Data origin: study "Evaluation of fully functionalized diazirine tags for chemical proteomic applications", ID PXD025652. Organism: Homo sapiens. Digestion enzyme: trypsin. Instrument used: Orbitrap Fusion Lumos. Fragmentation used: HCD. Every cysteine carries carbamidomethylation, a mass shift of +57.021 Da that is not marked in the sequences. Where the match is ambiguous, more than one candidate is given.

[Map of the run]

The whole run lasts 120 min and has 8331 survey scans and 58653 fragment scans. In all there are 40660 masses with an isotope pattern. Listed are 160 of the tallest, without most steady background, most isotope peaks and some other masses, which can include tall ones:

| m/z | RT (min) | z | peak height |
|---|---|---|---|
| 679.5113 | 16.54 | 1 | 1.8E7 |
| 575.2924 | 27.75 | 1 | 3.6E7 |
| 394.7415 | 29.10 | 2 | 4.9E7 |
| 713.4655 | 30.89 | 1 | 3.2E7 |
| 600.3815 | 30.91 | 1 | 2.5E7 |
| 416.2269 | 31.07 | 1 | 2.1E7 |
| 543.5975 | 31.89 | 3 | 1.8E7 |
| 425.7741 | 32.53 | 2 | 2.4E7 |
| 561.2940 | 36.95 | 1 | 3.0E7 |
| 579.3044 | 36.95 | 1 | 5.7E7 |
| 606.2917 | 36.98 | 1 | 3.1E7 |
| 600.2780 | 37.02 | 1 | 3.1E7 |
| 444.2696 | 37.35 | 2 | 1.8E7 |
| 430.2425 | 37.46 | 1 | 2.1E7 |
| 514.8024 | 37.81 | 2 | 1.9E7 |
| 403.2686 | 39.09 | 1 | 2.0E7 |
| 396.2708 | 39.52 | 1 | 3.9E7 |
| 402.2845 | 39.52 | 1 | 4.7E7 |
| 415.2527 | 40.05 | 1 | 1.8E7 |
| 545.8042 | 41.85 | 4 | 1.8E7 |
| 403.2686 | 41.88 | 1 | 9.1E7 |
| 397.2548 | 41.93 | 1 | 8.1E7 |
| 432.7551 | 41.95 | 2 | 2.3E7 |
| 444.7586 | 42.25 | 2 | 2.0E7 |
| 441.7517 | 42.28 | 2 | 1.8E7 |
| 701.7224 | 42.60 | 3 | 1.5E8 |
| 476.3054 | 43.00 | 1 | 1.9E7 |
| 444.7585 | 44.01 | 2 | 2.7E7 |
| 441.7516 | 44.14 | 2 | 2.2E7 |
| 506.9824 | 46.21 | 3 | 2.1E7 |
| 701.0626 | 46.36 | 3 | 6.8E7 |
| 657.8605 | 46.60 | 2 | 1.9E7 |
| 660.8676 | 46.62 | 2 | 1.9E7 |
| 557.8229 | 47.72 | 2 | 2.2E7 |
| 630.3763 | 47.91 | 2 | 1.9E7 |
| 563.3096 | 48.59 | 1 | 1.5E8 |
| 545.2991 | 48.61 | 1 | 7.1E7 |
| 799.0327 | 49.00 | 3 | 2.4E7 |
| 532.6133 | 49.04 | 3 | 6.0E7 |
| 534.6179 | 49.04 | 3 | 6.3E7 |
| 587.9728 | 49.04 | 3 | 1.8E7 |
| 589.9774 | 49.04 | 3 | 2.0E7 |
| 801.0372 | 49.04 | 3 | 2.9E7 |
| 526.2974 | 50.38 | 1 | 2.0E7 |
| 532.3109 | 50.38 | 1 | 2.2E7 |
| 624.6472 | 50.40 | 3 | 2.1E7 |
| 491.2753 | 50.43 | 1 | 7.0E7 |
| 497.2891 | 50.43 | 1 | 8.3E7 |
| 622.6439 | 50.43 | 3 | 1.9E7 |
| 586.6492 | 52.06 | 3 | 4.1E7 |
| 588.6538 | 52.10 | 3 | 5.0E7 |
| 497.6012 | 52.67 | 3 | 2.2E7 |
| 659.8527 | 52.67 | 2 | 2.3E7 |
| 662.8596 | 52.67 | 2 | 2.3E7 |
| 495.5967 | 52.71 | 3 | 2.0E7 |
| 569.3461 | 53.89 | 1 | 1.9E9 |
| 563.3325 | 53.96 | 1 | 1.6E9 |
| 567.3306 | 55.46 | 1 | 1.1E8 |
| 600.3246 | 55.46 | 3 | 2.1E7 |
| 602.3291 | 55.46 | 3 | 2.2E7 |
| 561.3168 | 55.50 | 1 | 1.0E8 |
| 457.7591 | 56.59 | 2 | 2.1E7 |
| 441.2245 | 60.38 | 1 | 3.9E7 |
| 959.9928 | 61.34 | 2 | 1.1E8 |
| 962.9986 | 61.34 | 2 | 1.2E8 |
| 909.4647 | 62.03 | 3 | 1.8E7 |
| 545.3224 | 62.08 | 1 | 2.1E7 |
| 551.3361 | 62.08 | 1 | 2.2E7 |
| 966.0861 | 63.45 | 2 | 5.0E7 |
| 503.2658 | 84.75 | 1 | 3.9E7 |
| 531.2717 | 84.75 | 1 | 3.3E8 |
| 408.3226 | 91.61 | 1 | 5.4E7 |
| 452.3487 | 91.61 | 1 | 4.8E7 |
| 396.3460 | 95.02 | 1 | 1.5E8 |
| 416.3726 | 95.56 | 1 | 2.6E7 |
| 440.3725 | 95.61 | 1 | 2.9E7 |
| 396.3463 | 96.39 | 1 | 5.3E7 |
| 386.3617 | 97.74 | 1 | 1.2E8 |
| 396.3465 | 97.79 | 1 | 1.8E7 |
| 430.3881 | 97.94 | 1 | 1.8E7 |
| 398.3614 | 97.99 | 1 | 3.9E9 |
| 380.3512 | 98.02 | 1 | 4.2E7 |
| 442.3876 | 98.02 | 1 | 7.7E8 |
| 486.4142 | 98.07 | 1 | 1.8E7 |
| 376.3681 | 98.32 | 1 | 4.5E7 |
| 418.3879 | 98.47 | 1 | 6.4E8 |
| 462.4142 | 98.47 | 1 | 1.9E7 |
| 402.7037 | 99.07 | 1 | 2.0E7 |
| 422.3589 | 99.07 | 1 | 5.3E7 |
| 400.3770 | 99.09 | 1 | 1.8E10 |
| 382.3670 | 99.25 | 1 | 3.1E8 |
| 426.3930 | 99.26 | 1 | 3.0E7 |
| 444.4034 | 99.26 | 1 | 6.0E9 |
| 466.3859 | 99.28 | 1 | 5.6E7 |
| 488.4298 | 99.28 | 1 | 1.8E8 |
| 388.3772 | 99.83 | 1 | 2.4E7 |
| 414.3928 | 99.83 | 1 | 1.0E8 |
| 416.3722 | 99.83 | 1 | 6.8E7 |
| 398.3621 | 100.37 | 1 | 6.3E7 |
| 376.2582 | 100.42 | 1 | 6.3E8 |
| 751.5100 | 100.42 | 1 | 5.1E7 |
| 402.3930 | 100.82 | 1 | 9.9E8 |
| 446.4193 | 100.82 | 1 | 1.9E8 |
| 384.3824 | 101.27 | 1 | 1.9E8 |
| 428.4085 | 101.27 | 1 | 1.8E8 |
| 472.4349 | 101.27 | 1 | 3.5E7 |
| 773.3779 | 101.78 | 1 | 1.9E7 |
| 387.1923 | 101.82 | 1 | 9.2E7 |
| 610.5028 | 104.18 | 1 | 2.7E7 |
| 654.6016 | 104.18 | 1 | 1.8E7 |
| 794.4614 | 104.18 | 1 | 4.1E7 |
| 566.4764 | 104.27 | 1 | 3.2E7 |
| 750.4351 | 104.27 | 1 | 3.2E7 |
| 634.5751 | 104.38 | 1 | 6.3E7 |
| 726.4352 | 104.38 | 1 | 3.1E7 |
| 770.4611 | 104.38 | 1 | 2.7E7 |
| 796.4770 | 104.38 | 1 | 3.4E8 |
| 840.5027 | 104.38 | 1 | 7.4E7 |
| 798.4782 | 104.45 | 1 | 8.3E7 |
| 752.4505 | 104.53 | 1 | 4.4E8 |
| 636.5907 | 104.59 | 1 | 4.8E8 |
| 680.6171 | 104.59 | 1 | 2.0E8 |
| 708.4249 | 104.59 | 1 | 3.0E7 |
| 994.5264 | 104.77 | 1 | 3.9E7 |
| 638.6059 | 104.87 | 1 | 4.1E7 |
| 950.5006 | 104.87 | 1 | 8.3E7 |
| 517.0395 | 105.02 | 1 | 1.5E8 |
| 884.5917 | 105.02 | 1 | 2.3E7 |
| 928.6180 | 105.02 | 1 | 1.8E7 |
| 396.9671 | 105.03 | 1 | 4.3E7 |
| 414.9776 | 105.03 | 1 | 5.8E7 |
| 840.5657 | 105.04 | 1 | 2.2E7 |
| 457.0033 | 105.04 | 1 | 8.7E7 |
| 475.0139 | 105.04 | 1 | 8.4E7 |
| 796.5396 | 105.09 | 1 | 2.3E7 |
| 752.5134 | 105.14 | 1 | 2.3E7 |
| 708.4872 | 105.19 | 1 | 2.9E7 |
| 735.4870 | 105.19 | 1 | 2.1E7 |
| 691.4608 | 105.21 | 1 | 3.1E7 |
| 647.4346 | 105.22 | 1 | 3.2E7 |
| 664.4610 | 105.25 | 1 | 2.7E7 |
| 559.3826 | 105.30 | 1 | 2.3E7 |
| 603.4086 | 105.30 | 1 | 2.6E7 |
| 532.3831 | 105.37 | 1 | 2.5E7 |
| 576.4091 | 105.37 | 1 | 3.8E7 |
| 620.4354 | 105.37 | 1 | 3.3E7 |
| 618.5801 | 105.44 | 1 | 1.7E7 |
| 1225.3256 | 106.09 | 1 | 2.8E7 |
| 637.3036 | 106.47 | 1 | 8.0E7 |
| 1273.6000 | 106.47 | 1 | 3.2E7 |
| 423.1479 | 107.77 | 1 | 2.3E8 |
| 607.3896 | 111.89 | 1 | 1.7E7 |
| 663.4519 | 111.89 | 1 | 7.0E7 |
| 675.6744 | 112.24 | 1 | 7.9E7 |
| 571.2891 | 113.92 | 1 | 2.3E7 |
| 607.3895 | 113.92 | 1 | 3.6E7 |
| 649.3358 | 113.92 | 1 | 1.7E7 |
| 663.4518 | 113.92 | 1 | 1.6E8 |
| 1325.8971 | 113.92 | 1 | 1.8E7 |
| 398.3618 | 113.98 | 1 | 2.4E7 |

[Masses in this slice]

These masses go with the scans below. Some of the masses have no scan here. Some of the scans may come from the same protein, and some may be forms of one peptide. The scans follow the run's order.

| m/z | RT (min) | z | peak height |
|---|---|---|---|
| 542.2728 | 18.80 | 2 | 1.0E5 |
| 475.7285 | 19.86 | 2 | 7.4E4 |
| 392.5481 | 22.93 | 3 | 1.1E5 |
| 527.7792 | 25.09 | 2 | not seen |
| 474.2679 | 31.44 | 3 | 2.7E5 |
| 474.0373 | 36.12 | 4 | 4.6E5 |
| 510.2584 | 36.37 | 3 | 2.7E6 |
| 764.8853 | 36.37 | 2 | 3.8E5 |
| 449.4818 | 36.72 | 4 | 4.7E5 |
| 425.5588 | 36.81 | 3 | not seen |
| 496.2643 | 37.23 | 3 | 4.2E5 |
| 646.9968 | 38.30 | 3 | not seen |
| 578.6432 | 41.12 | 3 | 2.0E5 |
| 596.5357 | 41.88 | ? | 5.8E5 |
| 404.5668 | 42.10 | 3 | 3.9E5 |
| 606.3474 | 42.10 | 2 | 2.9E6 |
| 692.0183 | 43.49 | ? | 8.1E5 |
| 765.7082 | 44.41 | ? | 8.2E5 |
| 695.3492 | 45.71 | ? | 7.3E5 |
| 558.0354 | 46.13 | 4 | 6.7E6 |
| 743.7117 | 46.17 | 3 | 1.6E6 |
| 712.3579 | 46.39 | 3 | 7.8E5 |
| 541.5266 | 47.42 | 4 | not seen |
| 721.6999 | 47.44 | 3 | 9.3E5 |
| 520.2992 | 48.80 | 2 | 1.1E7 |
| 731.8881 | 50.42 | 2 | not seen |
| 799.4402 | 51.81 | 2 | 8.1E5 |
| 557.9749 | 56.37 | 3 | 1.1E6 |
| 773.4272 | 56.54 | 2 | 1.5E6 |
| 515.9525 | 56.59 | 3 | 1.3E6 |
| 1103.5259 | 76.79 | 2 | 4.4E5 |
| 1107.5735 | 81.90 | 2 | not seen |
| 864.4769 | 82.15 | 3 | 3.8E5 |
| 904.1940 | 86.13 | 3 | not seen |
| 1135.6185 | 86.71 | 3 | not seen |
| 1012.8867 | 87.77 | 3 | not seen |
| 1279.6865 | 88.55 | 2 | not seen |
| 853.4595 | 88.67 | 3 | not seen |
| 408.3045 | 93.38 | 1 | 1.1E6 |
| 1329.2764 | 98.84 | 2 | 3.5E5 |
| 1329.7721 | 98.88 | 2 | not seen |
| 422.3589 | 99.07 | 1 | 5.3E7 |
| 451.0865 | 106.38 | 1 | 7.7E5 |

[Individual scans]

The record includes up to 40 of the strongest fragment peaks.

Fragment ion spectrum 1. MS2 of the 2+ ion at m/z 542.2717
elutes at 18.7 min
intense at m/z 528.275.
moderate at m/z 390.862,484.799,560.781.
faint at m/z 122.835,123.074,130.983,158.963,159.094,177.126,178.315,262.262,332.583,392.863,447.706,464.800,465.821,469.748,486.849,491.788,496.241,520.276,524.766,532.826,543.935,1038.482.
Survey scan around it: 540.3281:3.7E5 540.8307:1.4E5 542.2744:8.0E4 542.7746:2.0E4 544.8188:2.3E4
Fragment annotation: no assignments
Proposed peptide: no reliable match

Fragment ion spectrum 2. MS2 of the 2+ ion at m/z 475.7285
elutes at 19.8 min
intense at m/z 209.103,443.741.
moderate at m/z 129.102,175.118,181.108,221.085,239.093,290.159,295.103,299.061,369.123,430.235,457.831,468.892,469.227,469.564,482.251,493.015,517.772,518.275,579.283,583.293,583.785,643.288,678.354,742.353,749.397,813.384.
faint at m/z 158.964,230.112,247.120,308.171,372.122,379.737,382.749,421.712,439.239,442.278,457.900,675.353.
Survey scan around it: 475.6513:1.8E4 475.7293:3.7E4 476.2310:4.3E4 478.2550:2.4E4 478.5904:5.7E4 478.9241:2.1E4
Fragment annotation: y1 175.118 | y5 643.288 | y6 742.353 | y7 813.384 | b2 209.103 | b3 308.171 | y5-64 579.283 | y6-64 678.354 | y7-64 749.397 | b3-18 290.159 | a2 181.108
Proposed peptide: HAVGTM(+15.99)YR
Estimated probability: 0.99
Competing matches: none found
Source protein: Mitochondrial thiamine pyrophosphate carrier (SLC25A19, Q9HC21)

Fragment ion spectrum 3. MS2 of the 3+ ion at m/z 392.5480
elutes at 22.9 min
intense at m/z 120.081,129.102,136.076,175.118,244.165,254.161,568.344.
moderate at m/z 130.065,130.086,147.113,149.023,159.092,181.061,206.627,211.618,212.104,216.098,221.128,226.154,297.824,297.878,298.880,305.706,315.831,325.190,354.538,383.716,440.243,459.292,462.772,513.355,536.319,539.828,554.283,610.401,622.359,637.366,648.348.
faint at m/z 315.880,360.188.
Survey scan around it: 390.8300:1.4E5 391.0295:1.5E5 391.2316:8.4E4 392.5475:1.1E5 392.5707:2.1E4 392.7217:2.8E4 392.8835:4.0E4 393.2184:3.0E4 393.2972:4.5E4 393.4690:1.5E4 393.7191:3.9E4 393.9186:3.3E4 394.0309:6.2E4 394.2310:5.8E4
Fragment annotation: y1 147.113 | y2 244.165 | y4 459.292 | y5 622.359 | b2 254.161 | b3 440.243 | b4 554.283 | y1-18 129.102 | y1-17 130.086 | y2-18 226.154 | y6-17^2 360.188 | b3-18^2 211.618 | imm. Y 136.076 | imm. W 159.092
Proposed peptide: RPWNYSKPK
Estimated probability: 0.99
Competing matches: none found
Source protein: Large ribosomal subunit protein mL44 (MRPL44, Q9H9J2)

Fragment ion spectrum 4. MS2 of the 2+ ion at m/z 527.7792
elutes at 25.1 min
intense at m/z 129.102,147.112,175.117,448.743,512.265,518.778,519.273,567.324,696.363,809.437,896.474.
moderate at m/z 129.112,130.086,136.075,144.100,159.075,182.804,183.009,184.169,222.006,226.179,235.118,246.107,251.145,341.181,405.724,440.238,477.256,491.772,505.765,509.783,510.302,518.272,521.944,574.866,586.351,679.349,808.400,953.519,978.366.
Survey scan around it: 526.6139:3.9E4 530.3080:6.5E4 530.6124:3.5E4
Fragment annotation: y1 175.117 | y4 567.324 | y5 696.363 | y6 809.437 | y7 896.474 | y7^2 448.743 | y8 953.519 | y8^2 477.256 | b2 159.075 | b3 246.107 | y5-17 679.349 | y7-17^2 440.238 | b4-18 341.181 | precursor-18^2 518.778 | precursor-17^2 519.273 | imm. R 129.112 | imm. Y 136.075
Proposed peptide: TGSLETKYR
Estimated probability: 0.99
Competing matches: none found
Source protein: Non-selective voltage-gated ion channel VDAC1 (VDAC1, P21796)

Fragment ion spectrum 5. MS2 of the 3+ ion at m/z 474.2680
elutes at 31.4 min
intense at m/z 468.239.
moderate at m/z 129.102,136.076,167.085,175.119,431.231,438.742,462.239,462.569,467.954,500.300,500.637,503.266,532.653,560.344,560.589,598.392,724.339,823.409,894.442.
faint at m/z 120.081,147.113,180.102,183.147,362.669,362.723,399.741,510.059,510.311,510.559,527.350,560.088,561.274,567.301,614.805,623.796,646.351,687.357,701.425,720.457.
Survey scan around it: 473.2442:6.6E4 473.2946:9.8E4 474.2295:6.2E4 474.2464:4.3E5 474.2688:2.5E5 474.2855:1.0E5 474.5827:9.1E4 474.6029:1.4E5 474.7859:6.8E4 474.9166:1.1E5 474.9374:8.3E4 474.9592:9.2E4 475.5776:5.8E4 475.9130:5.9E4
Fragment annotation: y1 147.113 | y4 561.274 | y5 724.339 | y5^2 362.669 | y6 823.409 | y7 894.442 | b5 527.350 | b6 598.392 | y1-18 129.102 | imm. Y 136.076
Proposed peptide: KVLSVAVYNHYK
Estimated probability: 0.90
Competing matches: none found
Source protein: ATP-dependent clpX-like chaperone, mitochondrial (CLPX, O76031)

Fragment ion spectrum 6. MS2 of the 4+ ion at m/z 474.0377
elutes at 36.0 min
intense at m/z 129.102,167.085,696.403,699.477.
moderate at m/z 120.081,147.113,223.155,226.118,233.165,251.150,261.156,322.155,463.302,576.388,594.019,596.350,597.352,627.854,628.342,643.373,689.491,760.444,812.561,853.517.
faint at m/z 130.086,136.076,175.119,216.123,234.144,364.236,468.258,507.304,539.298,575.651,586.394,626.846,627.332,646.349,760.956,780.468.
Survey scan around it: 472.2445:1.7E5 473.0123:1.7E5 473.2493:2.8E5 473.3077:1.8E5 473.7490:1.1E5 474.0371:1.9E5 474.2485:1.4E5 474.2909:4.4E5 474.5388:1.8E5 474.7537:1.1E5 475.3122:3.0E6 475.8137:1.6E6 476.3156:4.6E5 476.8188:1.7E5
Fragment annotation: y1 147.113 | y2 234.144 | y6 643.373 | y8 853.517 | y13^2 696.403 | y14^2 760.444 | y14^3 507.304 | y16^3 594.019 | b2 261.156 | y1-18 129.102 | y1-17 130.086 | a2 233.165 | imm. F 120.081
Proposed peptide: IFIKPNAQKPLPQALSK
Estimated probability: 0.99
Competing matches: none found
Source protein: Exosome complex component 10 (EXOSC10, Q01780)

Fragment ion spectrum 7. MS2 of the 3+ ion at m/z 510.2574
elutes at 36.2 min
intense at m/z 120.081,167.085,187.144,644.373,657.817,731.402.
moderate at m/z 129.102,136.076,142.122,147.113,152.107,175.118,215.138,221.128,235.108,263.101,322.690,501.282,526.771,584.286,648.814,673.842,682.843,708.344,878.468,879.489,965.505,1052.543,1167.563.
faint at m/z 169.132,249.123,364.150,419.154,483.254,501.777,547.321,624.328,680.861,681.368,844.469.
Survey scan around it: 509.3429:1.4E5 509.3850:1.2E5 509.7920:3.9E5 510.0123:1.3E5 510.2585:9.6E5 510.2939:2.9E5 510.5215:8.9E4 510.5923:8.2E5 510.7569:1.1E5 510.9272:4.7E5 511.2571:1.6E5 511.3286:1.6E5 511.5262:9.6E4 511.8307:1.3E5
Fragment annotation: y1 147.113 | y5 547.321 | y6 644.373 | y6^2 322.690 | y7 731.402 | y8 878.468 | y9 965.505 | y9^2 483.254 | y10 1052.543 | y10^2 526.771 | y11 1167.563 | y11^2 584.286 | y12^2 657.817 | y13^2 708.344 | b2 215.138 | y1-18 129.102 | y12-18^2 648.814 | a2 187.144 | internal-TF-28 221.128 | internal-SF 235.108 | internal-TF 249.123 | internal-FD 263.101 | internal-TFD 364.150 | imm. F 120.081
Proposed peptide: LTFDSSFSPNTGKK
Estimated probability: 0.99
Competing matches: none found
Source protein: Non-selective voltage-gated ion channel VDAC1 (VDAC1, P21796)

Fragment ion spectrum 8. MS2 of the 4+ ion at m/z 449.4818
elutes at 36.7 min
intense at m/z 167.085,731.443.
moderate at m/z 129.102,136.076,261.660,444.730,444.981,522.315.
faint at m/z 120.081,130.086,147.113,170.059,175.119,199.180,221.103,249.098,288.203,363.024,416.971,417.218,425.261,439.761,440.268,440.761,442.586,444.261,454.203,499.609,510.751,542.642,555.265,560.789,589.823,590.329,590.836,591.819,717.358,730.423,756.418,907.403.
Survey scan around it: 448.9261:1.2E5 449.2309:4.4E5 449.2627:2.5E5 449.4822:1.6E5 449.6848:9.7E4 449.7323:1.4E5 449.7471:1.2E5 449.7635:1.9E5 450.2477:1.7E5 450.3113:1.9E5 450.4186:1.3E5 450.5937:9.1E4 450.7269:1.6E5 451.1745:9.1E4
Fragment annotation: y1 175.119 | y2 288.203 | y3 425.261 | y4 522.315 | y4^2 261.660 | precursor-18^4 444.981 | imm. F 120.081 | imm. Y 136.076
Proposed peptide: FMTILCTRSYPHLR
Estimated probability: 0.90
Competing matches: none found
Source protein: Annexin A6 (ANXA6, P08133)

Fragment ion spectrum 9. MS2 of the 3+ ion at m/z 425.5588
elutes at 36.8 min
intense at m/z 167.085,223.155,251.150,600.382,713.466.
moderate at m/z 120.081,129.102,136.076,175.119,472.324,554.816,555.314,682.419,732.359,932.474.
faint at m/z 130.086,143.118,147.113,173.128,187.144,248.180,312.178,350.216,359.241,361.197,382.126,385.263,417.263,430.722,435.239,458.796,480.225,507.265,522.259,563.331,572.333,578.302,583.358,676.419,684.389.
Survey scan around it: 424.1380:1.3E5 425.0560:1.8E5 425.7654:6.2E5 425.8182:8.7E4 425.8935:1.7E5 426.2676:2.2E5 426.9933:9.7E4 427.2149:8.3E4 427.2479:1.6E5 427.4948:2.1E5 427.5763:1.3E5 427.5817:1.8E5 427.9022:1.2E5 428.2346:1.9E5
Fragment annotation: y1 175.119 | y2 312.178 | y4 572.333 | y5 732.359 | y7 932.474 | y8-17^2 522.259 | a2 187.144 | imm. F 120.081
Proposed peptide: ITQSLCFIHR
Estimated probability: 0.99
Competing matches: none found
Source protein: Man(5)GlcNAc(2)-PP-dolichol translocation protein RFT1 (RFT1, Q96AA3)

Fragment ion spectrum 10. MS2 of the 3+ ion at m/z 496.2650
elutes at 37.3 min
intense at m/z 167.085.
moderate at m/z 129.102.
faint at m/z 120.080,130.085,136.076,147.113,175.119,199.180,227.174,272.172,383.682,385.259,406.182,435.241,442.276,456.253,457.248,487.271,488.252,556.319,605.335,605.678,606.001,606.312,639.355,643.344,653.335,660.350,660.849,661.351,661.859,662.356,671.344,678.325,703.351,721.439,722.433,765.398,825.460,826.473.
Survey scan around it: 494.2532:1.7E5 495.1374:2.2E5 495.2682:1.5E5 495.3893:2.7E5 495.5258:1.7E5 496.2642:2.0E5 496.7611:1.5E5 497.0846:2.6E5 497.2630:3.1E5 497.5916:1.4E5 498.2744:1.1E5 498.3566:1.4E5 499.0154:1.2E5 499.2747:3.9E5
Fragment annotation: y1 175.119 | y3 385.259 | y4 442.276 | y5 556.319 | y6 703.351 | b4 456.253 | b6 671.344 | y6-64 639.355 | b6-18 653.335
Proposed peptide: RDALSQLM(+15.99)NGPIR
Estimated probability: 0.90
Competing matches: none found
Source protein: Retinoid-inducible serine carboxypeptidase (SCPEP1, Q9HB40)

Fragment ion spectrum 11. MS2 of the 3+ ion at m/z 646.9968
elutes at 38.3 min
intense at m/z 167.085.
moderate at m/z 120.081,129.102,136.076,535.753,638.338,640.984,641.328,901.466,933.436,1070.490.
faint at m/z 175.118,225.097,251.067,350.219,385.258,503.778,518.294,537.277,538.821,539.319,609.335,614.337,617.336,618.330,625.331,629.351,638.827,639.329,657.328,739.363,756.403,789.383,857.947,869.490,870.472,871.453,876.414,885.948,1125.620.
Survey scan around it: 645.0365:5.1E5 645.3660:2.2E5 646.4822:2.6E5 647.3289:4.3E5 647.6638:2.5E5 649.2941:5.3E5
Fragment annotation: y1 175.118 | y6 617.336 | y8 789.383 | y9 876.414 | y10 933.436 | y11 1070.490 | y11^2 535.753 | y17^2 857.947 | y18^2 901.466 | b2 225.097 | b6 609.335 | b7 756.403 | b8 869.490 | b9^2 503.778 | precursor-18^3 640.984 | precursor-17^3 641.328 | imm. F 120.081
Proposed peptide: HSASLIFLHGSGDSGQGLR
Estimated probability: 0.99
Competing matches: none found
Source protein: Lysophospholipase-like protein 1 (LYPLAL1, Q5VWZ2)

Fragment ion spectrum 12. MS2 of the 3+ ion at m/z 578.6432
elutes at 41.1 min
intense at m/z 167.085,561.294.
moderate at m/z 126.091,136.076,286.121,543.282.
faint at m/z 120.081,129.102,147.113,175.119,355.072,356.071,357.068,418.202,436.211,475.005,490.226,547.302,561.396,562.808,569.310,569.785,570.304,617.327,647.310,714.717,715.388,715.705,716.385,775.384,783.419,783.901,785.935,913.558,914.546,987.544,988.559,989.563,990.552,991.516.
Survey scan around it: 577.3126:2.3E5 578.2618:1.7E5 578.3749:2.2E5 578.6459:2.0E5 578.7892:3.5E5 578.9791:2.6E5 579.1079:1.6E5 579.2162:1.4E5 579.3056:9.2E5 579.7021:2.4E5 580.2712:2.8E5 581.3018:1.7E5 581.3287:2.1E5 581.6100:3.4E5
Fragment annotation: y1 147.113 | y6 617.327 | y10 987.544 | y11^2 562.808 | y15^2 785.935 | y1-18 129.102 | y5-17 543.282 | imm. Y 136.076
Proposed peptide: YGLIYHASLVGQTSPK
Estimated probability: 0.90
Competing matches: none found
Source protein: Nucleolar protein 58 (NOP58, Q9Y2X3)

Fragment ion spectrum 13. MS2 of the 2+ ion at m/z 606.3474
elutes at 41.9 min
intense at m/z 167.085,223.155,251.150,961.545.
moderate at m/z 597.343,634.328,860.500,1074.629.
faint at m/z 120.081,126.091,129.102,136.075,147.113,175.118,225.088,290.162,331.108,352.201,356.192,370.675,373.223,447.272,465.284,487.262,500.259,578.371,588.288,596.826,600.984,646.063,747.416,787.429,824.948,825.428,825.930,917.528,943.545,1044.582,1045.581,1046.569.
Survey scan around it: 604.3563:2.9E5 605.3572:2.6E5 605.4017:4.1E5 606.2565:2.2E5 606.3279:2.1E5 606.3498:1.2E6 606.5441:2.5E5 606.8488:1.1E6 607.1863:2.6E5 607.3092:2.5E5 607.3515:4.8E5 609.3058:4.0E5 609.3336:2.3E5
Fragment annotation: y1 175.118 | y3 373.223 | y4 487.262 | y5 634.328 | y6 747.416 | y7 860.500 | y8 961.545 | y9 1074.629 | b2 251.150 | b3 352.201 | b4 465.284 | b5 578.371 | y3-17 356.192 | y8-18 943.545 | b4-18 447.272 | a2 223.155 | precursor-18^2 597.343 | imm. F 120.081
Proposed peptide: HITLIFNPTR
Estimated probability: 0.99
Competing matches: none found
Source protein: BOS complex subunit NOMO1 (NOMO1, Q15155) (or a close relative)

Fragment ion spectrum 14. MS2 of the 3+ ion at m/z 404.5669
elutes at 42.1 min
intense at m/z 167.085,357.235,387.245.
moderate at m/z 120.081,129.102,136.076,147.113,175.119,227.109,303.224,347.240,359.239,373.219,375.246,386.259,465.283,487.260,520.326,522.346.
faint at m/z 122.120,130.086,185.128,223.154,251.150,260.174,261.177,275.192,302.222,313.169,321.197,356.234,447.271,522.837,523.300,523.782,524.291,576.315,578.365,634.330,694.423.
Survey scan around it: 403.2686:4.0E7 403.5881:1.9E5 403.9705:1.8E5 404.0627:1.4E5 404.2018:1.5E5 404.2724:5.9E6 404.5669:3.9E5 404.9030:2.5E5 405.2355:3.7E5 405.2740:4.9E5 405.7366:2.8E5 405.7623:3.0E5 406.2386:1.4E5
Same neutral mass as scan 13, in a different charge state and at about the same time. Shared peaks include scan 13's b2, b4, b5, y1, y3, y4 and y5.
Fragment annotation: y1 175.119 | y3 373.219 | y4 487.260 | y5 634.330 | b2 251.150 | b4 465.283 | b5 578.365 | b4-18 447.271 | a2 223.154 | imm. F 120.081
Proposed peptide: HITLIFNPTR
Estimated probability: 0.99
Competing matches: none found
Source protein: BOS complex subunit NOMO1 (NOMO1, Q15155) (or a close relative)

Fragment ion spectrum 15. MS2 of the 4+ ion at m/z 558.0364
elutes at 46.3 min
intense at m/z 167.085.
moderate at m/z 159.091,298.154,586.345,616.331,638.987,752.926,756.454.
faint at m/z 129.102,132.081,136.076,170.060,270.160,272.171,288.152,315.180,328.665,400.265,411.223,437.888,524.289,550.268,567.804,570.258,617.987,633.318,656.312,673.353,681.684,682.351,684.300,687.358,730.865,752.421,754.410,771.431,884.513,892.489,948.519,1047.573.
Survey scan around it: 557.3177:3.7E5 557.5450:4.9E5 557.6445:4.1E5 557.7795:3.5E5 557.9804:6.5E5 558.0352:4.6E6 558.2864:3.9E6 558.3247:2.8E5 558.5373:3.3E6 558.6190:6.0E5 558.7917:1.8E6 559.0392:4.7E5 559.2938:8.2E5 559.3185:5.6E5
Fragment annotation: y2 272.171 | y3 400.265 | y4 586.345 | y6 756.454 | y7 884.513 | y8 1047.573 | y8^2 524.289 | y9^2 567.804 | y10^2 616.331 | y10^3 411.223 | y11^2 673.353 | y12^2 730.865 | y16^3 638.987 | y17^3 681.684 | b2 315.180 | b5^2 328.665 | b2-17 298.154 | internal-PPM(+15.99)ID 570.258 | internal-PPM(+15.99)IDN 684.300 | imm. Y 136.076 | imm. W 159.091
Proposed peptide: WKPPM(+15.99)IDNPSYQGIWKPR
Estimated probability: 0.99
Competing matches: none found
Source protein: Calnexin (CANX, P27824)

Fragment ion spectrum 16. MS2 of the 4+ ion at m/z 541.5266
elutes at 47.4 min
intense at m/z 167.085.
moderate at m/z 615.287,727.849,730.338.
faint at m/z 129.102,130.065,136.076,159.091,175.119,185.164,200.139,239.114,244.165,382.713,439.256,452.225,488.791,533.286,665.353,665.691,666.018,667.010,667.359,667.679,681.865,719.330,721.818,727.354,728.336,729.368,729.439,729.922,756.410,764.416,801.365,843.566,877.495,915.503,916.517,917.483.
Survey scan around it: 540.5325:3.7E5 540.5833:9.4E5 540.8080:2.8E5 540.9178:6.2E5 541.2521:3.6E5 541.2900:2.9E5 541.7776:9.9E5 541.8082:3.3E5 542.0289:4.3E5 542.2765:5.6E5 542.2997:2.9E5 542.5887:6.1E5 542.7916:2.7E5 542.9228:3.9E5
Fragment annotation: y1 175.119 | y3 452.225 | y4 615.287 | y5 801.365 | b6 665.353 | b7 764.416 | b7^2 382.713 | b8 877.495 | b8^2 439.256 | b9^2 488.791 | b14^2 681.865 | imm. Y 136.076 | imm. W 159.091
Proposed peptide: GGKHWVVIVAGSNGWYNYR
Estimated probability: 0.90
Competing matches: none found
Source protein: Legumain (LGMN, Q99538)

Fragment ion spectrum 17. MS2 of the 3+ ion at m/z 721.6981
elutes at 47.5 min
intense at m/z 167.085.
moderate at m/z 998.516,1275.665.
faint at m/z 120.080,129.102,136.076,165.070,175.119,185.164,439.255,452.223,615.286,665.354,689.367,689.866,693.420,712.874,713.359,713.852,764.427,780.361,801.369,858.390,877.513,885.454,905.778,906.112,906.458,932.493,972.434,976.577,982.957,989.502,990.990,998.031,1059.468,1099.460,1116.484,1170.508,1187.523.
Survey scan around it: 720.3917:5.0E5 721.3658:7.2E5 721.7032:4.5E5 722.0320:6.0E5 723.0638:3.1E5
Same neutral mass as scan 16, at another charge and at about the same time. Recurring here: that scan's b6, b7, b8, b8^2, y1, y3, y4 and y5.
Fragment annotation: y1 175.119 | y3 452.223 | y4 615.286 | y5 801.369 | y6 858.390 | y7 972.434 | y8 1059.468 | y9 1116.484 | y10 1187.523 | b6 665.354 | b7 764.427 | b8 877.513 | b8^2 439.255 | b9 976.577 | y9-17 1099.460 | y10-17 1170.508 | imm. Y 136.076
Proposed peptide: GGKHWVVIVAGSNGWYNYR
Estimated probability: 0.99
Competing matches: none found
Source protein: Legumain (LGMN, Q99538)

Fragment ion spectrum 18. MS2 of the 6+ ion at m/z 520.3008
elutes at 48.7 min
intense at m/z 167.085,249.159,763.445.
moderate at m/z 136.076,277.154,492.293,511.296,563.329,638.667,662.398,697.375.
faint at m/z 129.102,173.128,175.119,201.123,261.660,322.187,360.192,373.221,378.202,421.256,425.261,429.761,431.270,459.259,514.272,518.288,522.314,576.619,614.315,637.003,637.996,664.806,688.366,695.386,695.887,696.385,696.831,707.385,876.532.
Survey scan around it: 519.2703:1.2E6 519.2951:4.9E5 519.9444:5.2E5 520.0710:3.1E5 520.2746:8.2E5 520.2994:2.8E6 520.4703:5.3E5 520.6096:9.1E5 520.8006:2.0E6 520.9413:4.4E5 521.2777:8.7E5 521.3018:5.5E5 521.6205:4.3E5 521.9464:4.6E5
Fragment annotation: y1 175.119 | y2 322.187 | b6 563.329 | b8 763.445 | b9 876.532 | b8-18^2 373.221 | b9-18^2 429.761
Proposed peptide: LIAHAGSLLN(+0.98)LAKHAASTVQILGAEKALFR via the M+2 peak
Estimated probability: 0.20
Competing matches: LIAHAGSLLNLAKHAASTVQ(+0.98)ILGAEKALFR via the M+2 peak (confidence 0.05); LIAHAGSLLNLAKHAASTVQILGAEKALFR via the M+3 peak (confidence 0.05); something unlisted (confidence 0.70)
Source protein: Nucleolar protein 58 (NOP58, Q9Y2X3), if the peptide is right

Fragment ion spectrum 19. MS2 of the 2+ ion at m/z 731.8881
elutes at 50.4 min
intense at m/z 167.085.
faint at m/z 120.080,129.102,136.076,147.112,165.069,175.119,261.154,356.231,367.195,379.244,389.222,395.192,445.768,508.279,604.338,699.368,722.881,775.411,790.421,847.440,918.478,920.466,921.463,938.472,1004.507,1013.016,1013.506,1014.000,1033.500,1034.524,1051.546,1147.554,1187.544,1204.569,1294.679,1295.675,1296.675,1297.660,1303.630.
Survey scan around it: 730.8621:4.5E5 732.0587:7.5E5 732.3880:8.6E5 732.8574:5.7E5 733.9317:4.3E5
Fragment annotation: y1 147.112 | y2 261.154 | y3 389.222 | y7 938.472 | y8 1051.546 | b7 775.411 | y1-18 129.102 | y7-18 920.466 | y7-17 921.463 | y8-17 1034.524 | b4-17 395.192 | b5-17 508.279 | precursor-18^2 722.881 | imm. Y 136.076
Proposed peptide: QPSVIYSWIQNK
Estimated probability: 0.90
Competing matches: none found
Source protein: Nucleoporin NDC1 (NDC1, Q9BTX1)
Probably mixed in: HKIPVMALVGNDAGWTQISR (3+, m/z 731.72): y1 175.119 | b3 379.244 | y5 604.338 | y6 790.421 | y7 847.440 | y8 918.478 | y9 1033.500 | y11 1204.569 | y12 1303.630

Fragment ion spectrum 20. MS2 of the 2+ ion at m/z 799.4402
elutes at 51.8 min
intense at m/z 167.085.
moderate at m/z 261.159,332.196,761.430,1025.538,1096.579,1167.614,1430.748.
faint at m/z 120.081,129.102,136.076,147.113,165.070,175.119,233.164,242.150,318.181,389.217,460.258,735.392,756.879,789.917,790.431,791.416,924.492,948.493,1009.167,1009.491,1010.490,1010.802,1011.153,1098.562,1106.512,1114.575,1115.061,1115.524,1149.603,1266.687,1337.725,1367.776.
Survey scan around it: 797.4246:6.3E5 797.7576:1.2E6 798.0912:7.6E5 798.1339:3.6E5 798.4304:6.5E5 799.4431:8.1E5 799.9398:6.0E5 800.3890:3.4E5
Fragment annotation: y1 175.119 | y6 761.430 | y7 924.492 | y8 1025.538 | y9 1096.579 | y10 1167.614 | y11 1266.687 | y12 1337.725 | b2 261.159 | b3 332.196 | y10-18 1149.603 | a2 233.164 | precursor-18^2 790.431 | internal-AVA 242.150 | internal-FAV 318.181 | internal-FAVA 389.217 | imm. F 120.081 | imm. Y 136.076
Proposed peptide: IFAVAATYPYQVVR
Estimated probability: 0.99
Competing matches: none found
Source protein: Solute carrier family 25 member 32 (SLC25A32, Q9H2D1)

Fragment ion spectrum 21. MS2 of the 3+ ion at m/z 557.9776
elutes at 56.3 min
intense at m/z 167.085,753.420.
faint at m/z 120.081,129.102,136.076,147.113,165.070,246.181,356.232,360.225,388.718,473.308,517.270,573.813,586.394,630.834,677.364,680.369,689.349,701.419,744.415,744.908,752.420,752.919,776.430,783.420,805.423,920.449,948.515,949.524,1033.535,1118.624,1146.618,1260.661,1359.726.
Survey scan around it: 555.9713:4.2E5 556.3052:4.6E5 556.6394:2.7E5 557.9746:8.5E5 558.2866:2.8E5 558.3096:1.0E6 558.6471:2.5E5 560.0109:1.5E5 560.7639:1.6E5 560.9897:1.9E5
Fragment annotation: y1 147.113 | y2 246.181 | y7 776.430 | y7^2 388.718 | y9 1033.535 | y9^2 517.270 | y11 1260.661 | y11^2 630.834 | y12 1359.726 | y12^2 680.369 | y13^2 744.415 | y1-18 129.102
Proposed peptide: LAQVQVQ(+0.98)KDSKEAVK
Estimated probability: 0.65
Competing matches: something unlisted (confidence 0.35)
Source protein: Exosome complex component 10 (EXOSC10, Q01780), if the peptide is right

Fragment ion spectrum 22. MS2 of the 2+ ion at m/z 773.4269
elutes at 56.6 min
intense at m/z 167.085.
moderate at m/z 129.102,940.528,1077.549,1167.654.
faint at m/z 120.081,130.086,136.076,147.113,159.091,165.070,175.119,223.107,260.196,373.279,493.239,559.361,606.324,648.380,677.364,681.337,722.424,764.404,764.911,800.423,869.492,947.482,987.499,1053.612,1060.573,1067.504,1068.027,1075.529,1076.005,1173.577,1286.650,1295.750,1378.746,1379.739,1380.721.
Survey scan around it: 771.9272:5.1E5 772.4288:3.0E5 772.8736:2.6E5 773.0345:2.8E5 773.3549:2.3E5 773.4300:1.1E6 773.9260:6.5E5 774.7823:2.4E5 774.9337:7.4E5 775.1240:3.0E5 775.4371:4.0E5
Fragment annotation: y1 147.113 | y2 260.196 | y3 373.279 | y4 559.361 | y5 722.424 | y6 869.492 | y7 940.528 | y8 1053.612 | y9 1167.654 | y10 1295.750 | y10^2 648.380 | b4 493.239 | b5 606.324 | b6 677.364 | b8 987.499 | b9 1173.577 | b10 1286.650 | y1-18 129.102 | y1-17 130.086 | a2 223.107 | precursor-17^2 764.911 | imm. F 120.081 | imm. Y 136.076 | imm. W 159.091
Proposed peptide: SYKNLAFYWILK
Estimated probability: 0.99
Competing matches: none found
Source protein: Retinoid-inducible serine carboxypeptidase (SCPEP1, Q9HB40)

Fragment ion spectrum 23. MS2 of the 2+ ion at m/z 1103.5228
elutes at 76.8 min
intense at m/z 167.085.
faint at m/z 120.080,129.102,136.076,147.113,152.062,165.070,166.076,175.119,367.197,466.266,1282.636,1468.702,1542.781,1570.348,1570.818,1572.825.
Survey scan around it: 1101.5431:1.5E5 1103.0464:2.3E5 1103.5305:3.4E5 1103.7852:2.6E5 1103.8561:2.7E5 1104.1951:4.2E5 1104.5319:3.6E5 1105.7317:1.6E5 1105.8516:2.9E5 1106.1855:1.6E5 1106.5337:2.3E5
Fragment annotation: no assignments
Proposed peptide: no peptide assigned

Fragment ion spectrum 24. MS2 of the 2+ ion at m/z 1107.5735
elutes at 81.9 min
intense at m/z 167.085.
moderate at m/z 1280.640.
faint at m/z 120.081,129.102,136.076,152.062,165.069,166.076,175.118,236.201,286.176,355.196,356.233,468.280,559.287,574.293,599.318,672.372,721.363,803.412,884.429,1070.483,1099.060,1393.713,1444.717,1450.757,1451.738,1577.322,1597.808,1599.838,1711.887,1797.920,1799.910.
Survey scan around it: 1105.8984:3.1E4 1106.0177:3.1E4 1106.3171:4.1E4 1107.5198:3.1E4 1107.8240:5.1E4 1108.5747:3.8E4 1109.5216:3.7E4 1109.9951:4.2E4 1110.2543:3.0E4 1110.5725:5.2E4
Fragment annotation: y1 175.118 | y5 574.293 | y6 721.363 | y7 884.429 | y10 1280.640 | y11 1393.713 | y12 1450.757 | y13 1597.808 | y15 1797.920 | b3 286.176 | b6-18 599.318 | b8-18 803.412 | precursor-17^2 1099.060 | imm. F 120.081 | imm. Y 136.076
Proposed peptide: TALMSLFGIPLWYFSQSPR
Estimated probability: 0.99
Competing matches: none found
Source protein: SUN domain-containing protein 1 (SUN1, O94901)

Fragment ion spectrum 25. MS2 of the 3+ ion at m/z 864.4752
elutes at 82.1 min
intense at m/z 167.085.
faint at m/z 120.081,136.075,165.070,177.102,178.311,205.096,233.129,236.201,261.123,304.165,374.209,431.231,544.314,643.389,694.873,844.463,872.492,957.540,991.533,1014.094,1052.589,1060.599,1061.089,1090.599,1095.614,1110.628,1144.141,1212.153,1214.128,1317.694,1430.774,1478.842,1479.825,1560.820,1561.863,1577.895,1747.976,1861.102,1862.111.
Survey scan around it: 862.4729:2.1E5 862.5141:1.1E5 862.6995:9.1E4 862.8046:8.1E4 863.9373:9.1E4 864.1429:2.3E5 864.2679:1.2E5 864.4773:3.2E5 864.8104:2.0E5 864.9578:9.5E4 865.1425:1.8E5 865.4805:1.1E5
Fragment annotation: y8 844.463 | y9 991.533 | y10 1090.599 | y13^2 694.873 | b13 1317.694 | b17 1747.976 | imm. F 120.081
Proposed peptide: GLGSPLM(+15.99)GLTFINALVFGVQGNTLR
Estimated probability: 0.60
Competing matches: something unlisted (confidence 0.40)
Source protein: Mitochondrial basic amino acids transporter (SLC25A29, Q8N8R3), if the peptide is right

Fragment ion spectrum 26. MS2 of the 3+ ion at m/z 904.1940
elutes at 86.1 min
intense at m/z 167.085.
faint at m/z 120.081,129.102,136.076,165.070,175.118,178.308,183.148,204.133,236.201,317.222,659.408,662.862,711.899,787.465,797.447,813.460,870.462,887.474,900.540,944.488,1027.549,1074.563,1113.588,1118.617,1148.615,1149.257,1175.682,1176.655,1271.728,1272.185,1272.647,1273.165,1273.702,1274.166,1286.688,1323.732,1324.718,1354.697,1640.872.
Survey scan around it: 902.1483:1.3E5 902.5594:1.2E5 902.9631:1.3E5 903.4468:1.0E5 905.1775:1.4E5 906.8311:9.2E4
Fragment annotation: y2 204.133 | y3 317.222 | y7 659.408 | y9 787.465 | y10 900.540 | y13 1175.682 | b7 813.460 | b11 1323.732 | b12^2 711.899 | y1-18 129.102 | y14-17 1271.728 | b2-17^2 120.081 | b25-18^2 1273.702
Proposed peptide: VRPTVLM(+15.99)PLWNVLGFALGAGTALLGK
Estimated probability: 0.90
Competing matches: none found
Source protein: NADPH-dependent 3-demethoxyubiquinone 3-hydroxylase, mitochondrial (COQ7, Q99807)

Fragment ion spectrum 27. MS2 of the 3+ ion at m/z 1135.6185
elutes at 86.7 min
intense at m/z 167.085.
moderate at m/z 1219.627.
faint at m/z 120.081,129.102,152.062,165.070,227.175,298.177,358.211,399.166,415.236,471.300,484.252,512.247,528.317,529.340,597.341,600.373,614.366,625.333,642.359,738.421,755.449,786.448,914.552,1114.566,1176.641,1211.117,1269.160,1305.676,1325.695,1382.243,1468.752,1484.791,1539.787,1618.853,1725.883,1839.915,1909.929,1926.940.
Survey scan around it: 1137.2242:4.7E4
Fragment annotation: y5 529.340 | y6 600.373 | y7 786.448 | y8 914.552 | y10 1176.641 | y11 1305.676 | y12 1468.752 | y13 1539.787 | y14 1725.883 | y15 1839.915 | y16 1926.940 | y19^2 1114.566 | y21^2 1219.627 | y22^2 1269.160 | y23^2 1325.695 | y24^2 1382.243 | b6 642.359 | b7 755.449 | y1-18 129.102 | y16-17 1909.929 | y21-17^2 1211.117 | b5-17 512.247 | b6-17 625.333 | b7-17 738.421 | a6 614.366 | internal-LI 227.175 | internal-PLS 298.177 | internal-PFL 358.211 | internal-GPFL 415.236 | internal-PFLI 471.300 | imm. F 120.081
Proposed peptide: INGPFLIIVPLSTLSNWAYEFDKWAPSVVK
Estimated probability: 0.99
Competing matches: none found
Source protein: SWI/SNF-related matrix-associated actin-dependent regulator of chromatin subfamily A member 4 (SMARCA4, P51532)

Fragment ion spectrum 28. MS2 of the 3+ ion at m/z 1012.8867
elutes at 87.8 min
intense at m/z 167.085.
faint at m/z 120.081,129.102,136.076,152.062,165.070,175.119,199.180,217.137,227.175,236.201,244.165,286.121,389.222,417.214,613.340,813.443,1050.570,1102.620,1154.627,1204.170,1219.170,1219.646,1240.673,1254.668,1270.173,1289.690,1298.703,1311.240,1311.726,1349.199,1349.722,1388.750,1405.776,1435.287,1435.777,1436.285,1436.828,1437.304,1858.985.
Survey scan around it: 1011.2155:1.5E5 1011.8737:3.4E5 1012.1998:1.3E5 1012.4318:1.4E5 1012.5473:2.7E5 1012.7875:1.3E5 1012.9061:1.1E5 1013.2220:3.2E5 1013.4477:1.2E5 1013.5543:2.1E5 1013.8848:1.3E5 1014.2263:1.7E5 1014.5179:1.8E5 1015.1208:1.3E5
Fragment annotation: y1 175.119 | y9 1102.620 | y20^2 1219.646 | y21^2 1270.173 | y23^2 1349.199 | b2 227.175 | y22-18^2 1289.690 | a2 199.180 | imm. F 120.081
Proposed peptide: LLLTGTPLQN(+0.98)NLEELFHLLNFLTPER
Estimated probability: 0.15
Competing matches: LLLTGTPLQNN(+0.98)LEELFHLLNFLTPER (confidence 0.15); LLLTGTPLQNNLEELFHLLN(+0.98)FLTPER (confidence 0.15); LLLTGTPLQ(+0.98)NNLEELFHLLNFLTPER (confidence 0.05); something unlisted (confidence 0.50)
Source protein: Chromodomain-helicase-DNA-binding protein 3 (CHD3, Q12873) (or a close relative), if the peptide is right

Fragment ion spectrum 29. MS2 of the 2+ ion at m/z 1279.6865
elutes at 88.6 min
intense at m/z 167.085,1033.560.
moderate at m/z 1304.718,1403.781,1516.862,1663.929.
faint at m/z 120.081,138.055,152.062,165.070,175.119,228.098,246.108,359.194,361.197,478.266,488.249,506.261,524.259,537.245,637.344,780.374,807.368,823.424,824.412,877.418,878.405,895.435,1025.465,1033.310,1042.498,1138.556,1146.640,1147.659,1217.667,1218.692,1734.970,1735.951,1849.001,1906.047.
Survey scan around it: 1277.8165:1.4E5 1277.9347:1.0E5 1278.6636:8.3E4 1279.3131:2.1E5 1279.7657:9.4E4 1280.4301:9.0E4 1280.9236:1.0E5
Fragment annotation: y1 175.119 | y2 361.197 | y3 524.259 | y4 637.344 | y5 823.424 | y7 1033.560 | y8 1146.640 | y9 1217.667 | y10 1304.718 | y11 1403.781 | y12 1516.862 | y13 1663.929 | y14 1734.970 | y15 1849.001 | y16 1906.047 | b3 246.108 | b4 359.194 | b5 506.261 | b9 895.435 | b10 1042.498 | b17 1735.951 | b3-18 228.098 | b5-18 488.249 | b8-17 807.368 | b9-18 877.418 | b9-17 878.405 | b10-17 1025.465 | b11-17 1138.556 | a5 478.266 | imm. F 120.081
Proposed peptide: SSALFFGNAFIVSAIPIWLYWR
Estimated probability: 0.99
Competing matches: none found
Source protein: Translocon-associated protein subunit gamma (SSR3, Q9UNL2)

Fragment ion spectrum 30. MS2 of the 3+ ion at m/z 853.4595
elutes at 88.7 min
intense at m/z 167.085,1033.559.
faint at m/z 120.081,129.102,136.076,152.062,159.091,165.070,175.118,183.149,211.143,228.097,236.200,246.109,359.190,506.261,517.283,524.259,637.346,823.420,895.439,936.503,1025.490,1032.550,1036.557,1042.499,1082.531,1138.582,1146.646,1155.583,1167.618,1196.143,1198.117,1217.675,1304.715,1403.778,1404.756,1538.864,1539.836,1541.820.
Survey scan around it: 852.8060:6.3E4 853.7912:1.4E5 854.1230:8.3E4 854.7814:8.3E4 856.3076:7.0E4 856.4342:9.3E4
Same neutral mass as scan 29, in a different charge state and at about the same time. Shared peaks include scan 29's y3, y4, y5, y7, y8, y9, y10 and y11.
Fragment annotation: y1 175.118 | y3 524.259 | y4 637.346 | y5 823.420 | y6 936.503 | y7 1033.559 | y7^2 517.283 | y8 1146.646 | y9 1217.675 | y10 1304.715 | y11 1403.778 | b3 246.109 | b4 359.190 | b5 506.261 | b9 895.439 | b10 1042.499 | b11 1155.583 | b3-18 228.097 | internal-IP-28 183.149 | internal-IP 211.143 | imm. F 120.081 | imm. Y 136.076 | imm. W 159.091
Proposed peptide: SSALFFGNAFIVSAIPIWLYWR
Estimated probability: 0.99
Competing matches: none found
Source protein: Translocon-associated protein subunit gamma (SSR3, Q9UNL2)

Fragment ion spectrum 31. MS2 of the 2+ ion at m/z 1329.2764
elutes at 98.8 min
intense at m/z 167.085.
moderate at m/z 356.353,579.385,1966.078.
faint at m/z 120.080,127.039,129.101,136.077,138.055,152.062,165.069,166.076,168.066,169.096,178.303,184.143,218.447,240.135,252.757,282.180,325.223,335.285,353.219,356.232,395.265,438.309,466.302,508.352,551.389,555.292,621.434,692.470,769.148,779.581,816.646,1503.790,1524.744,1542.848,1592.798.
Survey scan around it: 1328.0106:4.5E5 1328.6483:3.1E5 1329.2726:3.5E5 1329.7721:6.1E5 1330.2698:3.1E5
Fragment annotation: y14 1542.848 | y19 1966.078 | b2 169.096 | b3 240.135 | b4 353.219 | b5 466.302 | b6 579.385 | b7 692.470 | a4 325.223 | a5 438.309 | a6 551.389 | internal-PAL 282.180 | internal-PALL 395.265 | internal-PALLL 508.352 | internal-PALLLI 621.434 | imm. F 120.080
Proposed peptide: APALLLIPAALASFILAFGTGVEFVR
Estimated probability: 0.90
Competing matches: none found
Source protein: Nurim (NRM, Q8IXM6)

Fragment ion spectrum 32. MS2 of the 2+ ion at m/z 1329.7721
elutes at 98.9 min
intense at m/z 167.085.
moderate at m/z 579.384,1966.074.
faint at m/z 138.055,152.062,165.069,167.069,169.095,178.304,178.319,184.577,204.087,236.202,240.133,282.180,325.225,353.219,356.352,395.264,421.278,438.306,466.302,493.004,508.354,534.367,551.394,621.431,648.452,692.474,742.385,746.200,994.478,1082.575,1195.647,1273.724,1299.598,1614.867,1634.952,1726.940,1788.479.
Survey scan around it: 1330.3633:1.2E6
Fragment annotation: y10 1082.575 | y11 1195.647 | y16 1726.940 | y19 1966.074 | b2 169.095 | b3 240.133 | b4 353.219 | b5 466.302 | b6 579.384 | b7 692.474 | a4 325.225 | a5 438.306 | a6 551.394 | internal-PAL 282.180 | internal-PALL 395.264 | internal-PALLLI 621.431
Proposed peptide: APALLLIPAALASFILAFGTGVEFVR via the M+1 peak
Estimated probability: 0.90
Competing matches: none found
Source protein: Nurim (NRM, Q8IXM6)

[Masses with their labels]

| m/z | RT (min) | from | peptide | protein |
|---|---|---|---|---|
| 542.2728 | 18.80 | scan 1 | unassigned | - |
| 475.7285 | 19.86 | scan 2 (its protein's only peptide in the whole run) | HAVGTM(+15.99)YR | SLC25A19 (rests on one peptide) |
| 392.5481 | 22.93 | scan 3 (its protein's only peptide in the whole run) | RPWNYSKPK | MRPL44 (rests on one peptide) |
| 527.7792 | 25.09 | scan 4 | TGSLETKYR | VDAC1 |
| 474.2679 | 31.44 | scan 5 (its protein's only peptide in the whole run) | KVLSVAVYNHYK | CLPX (rests on one peptide) |
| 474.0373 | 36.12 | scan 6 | IFIKPNAQKPLPQALSK | EXOSC10 |
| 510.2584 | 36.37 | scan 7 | LTFDSSFSPNTGKK | VDAC1 |
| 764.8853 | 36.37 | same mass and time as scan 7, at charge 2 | LTFDSSFSPNTGKK | VDAC1 |
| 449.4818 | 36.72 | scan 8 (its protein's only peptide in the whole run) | FMTILCTRSYPHLR | ANXA6 (rests on one peptide) |
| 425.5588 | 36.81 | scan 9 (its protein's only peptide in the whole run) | ITQSLCFIHR | RFT1 (rests on one peptide) |
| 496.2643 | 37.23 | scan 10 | RDALSQLM(+15.99)NGPIR | SCPEP1 |
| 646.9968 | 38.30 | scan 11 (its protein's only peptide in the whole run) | HSASLIFLHGSGDSGQGLR | LYPLAL1 (rests on one peptide) |
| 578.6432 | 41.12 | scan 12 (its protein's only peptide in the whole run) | YGLIYHASLVGQTSPK | NOP58 (rests on one peptide) |
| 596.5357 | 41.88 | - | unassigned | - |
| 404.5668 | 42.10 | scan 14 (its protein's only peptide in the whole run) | HITLIFNPTR | NOMO1 (or a close relative) (rests on one peptide) |
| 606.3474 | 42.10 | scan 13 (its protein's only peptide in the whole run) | HITLIFNPTR | NOMO1 (or a close relative) (rests on one peptide) |
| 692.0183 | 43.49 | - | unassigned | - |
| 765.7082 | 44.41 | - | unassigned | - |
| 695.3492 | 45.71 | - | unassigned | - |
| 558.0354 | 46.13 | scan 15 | WKPPM(+15.99)IDNPSYQGIWKPR | CANX |
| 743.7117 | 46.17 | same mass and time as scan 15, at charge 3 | WKPPM(+15.99)IDNPSYQGIWKPR | CANX |
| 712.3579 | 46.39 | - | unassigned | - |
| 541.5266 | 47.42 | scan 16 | GGKHWVVIVAGSNGWYNYR | LGMN |
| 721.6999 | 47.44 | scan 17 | GGKHWVVIVAGSNGWYNYR | LGMN |
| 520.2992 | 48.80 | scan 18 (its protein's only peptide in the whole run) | LIAHAGSLLN(+0.98)LAKHAASTVQILGAEKALFR via the M+2 peak (only a guess) | NOP58, if the peptide is right (rests on one peptide) |
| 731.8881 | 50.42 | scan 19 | QPSVIYSWIQNK | NDC1 |
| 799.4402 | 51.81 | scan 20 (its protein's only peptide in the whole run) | IFAVAATYPYQVVR | SLC25A32 (rests on one peptide) |
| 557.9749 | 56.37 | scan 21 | LAQVQVQ(+0.98)KDSKEAVK (uncertain) | EXOSC10, if the peptide is right |
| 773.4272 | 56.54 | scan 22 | SYKNLAFYWILK | SCPEP1 |
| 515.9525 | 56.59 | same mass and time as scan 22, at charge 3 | SYKNLAFYWILK | SCPEP1 |
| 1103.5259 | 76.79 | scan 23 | unassigned | - |
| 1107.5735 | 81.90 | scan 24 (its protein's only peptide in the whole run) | TALMSLFGIPLWYFSQSPR | SUN1 (rests on one peptide) |
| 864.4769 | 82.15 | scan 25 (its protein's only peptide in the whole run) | GLGSPLM(+15.99)GLTFINALVFGVQGNTLR (uncertain) | SLC25A29, if the peptide is right (rests on one peptide) |
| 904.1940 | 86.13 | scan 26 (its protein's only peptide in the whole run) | VRPTVLM(+15.99)PLWNVLGFALGAGTALLGK | COQ7 (rests on one peptide) |
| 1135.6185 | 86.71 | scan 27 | INGPFLIIVPLSTLSNWAYEFDKWAPSVVK | SMARCA4 |
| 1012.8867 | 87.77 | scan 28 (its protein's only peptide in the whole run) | LLLTGTPLQN(+0.98)NLEELFHLLNFLTPER (only a guess) | CHD3 (or a close relative), if the peptide is right (rests on one peptide) |
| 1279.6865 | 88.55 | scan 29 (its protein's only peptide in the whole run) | SSALFFGNAFIVSAIPIWLYWR | SSR3 (rests on one peptide) |
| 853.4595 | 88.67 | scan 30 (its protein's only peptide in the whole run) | SSALFFGNAFIVSAIPIWLYWR | SSR3 (rests on one peptide) |
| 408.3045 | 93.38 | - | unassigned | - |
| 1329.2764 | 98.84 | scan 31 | APALLLIPAALASFILAFGTGVEFVR | NRM |
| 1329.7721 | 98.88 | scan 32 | APALLLIPAALASFILAFGTGVEFVR via the M+1 peak | NRM |
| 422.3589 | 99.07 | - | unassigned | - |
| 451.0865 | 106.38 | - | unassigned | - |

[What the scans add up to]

- Scans 4 and 7: 2 peptides of Non-selective voltage-gated ion channel VDAC1 (VDAC1, P21796). These scans cover residues 55-63 and 97-110 of its 283 residues.
- Scans 10 and 22: 2 peptides of Retinoid-inducible serine carboxypeptidase (SCPEP1, Q9HB40). These scans cover residues 306-318 and 417-428 of its 452 residues.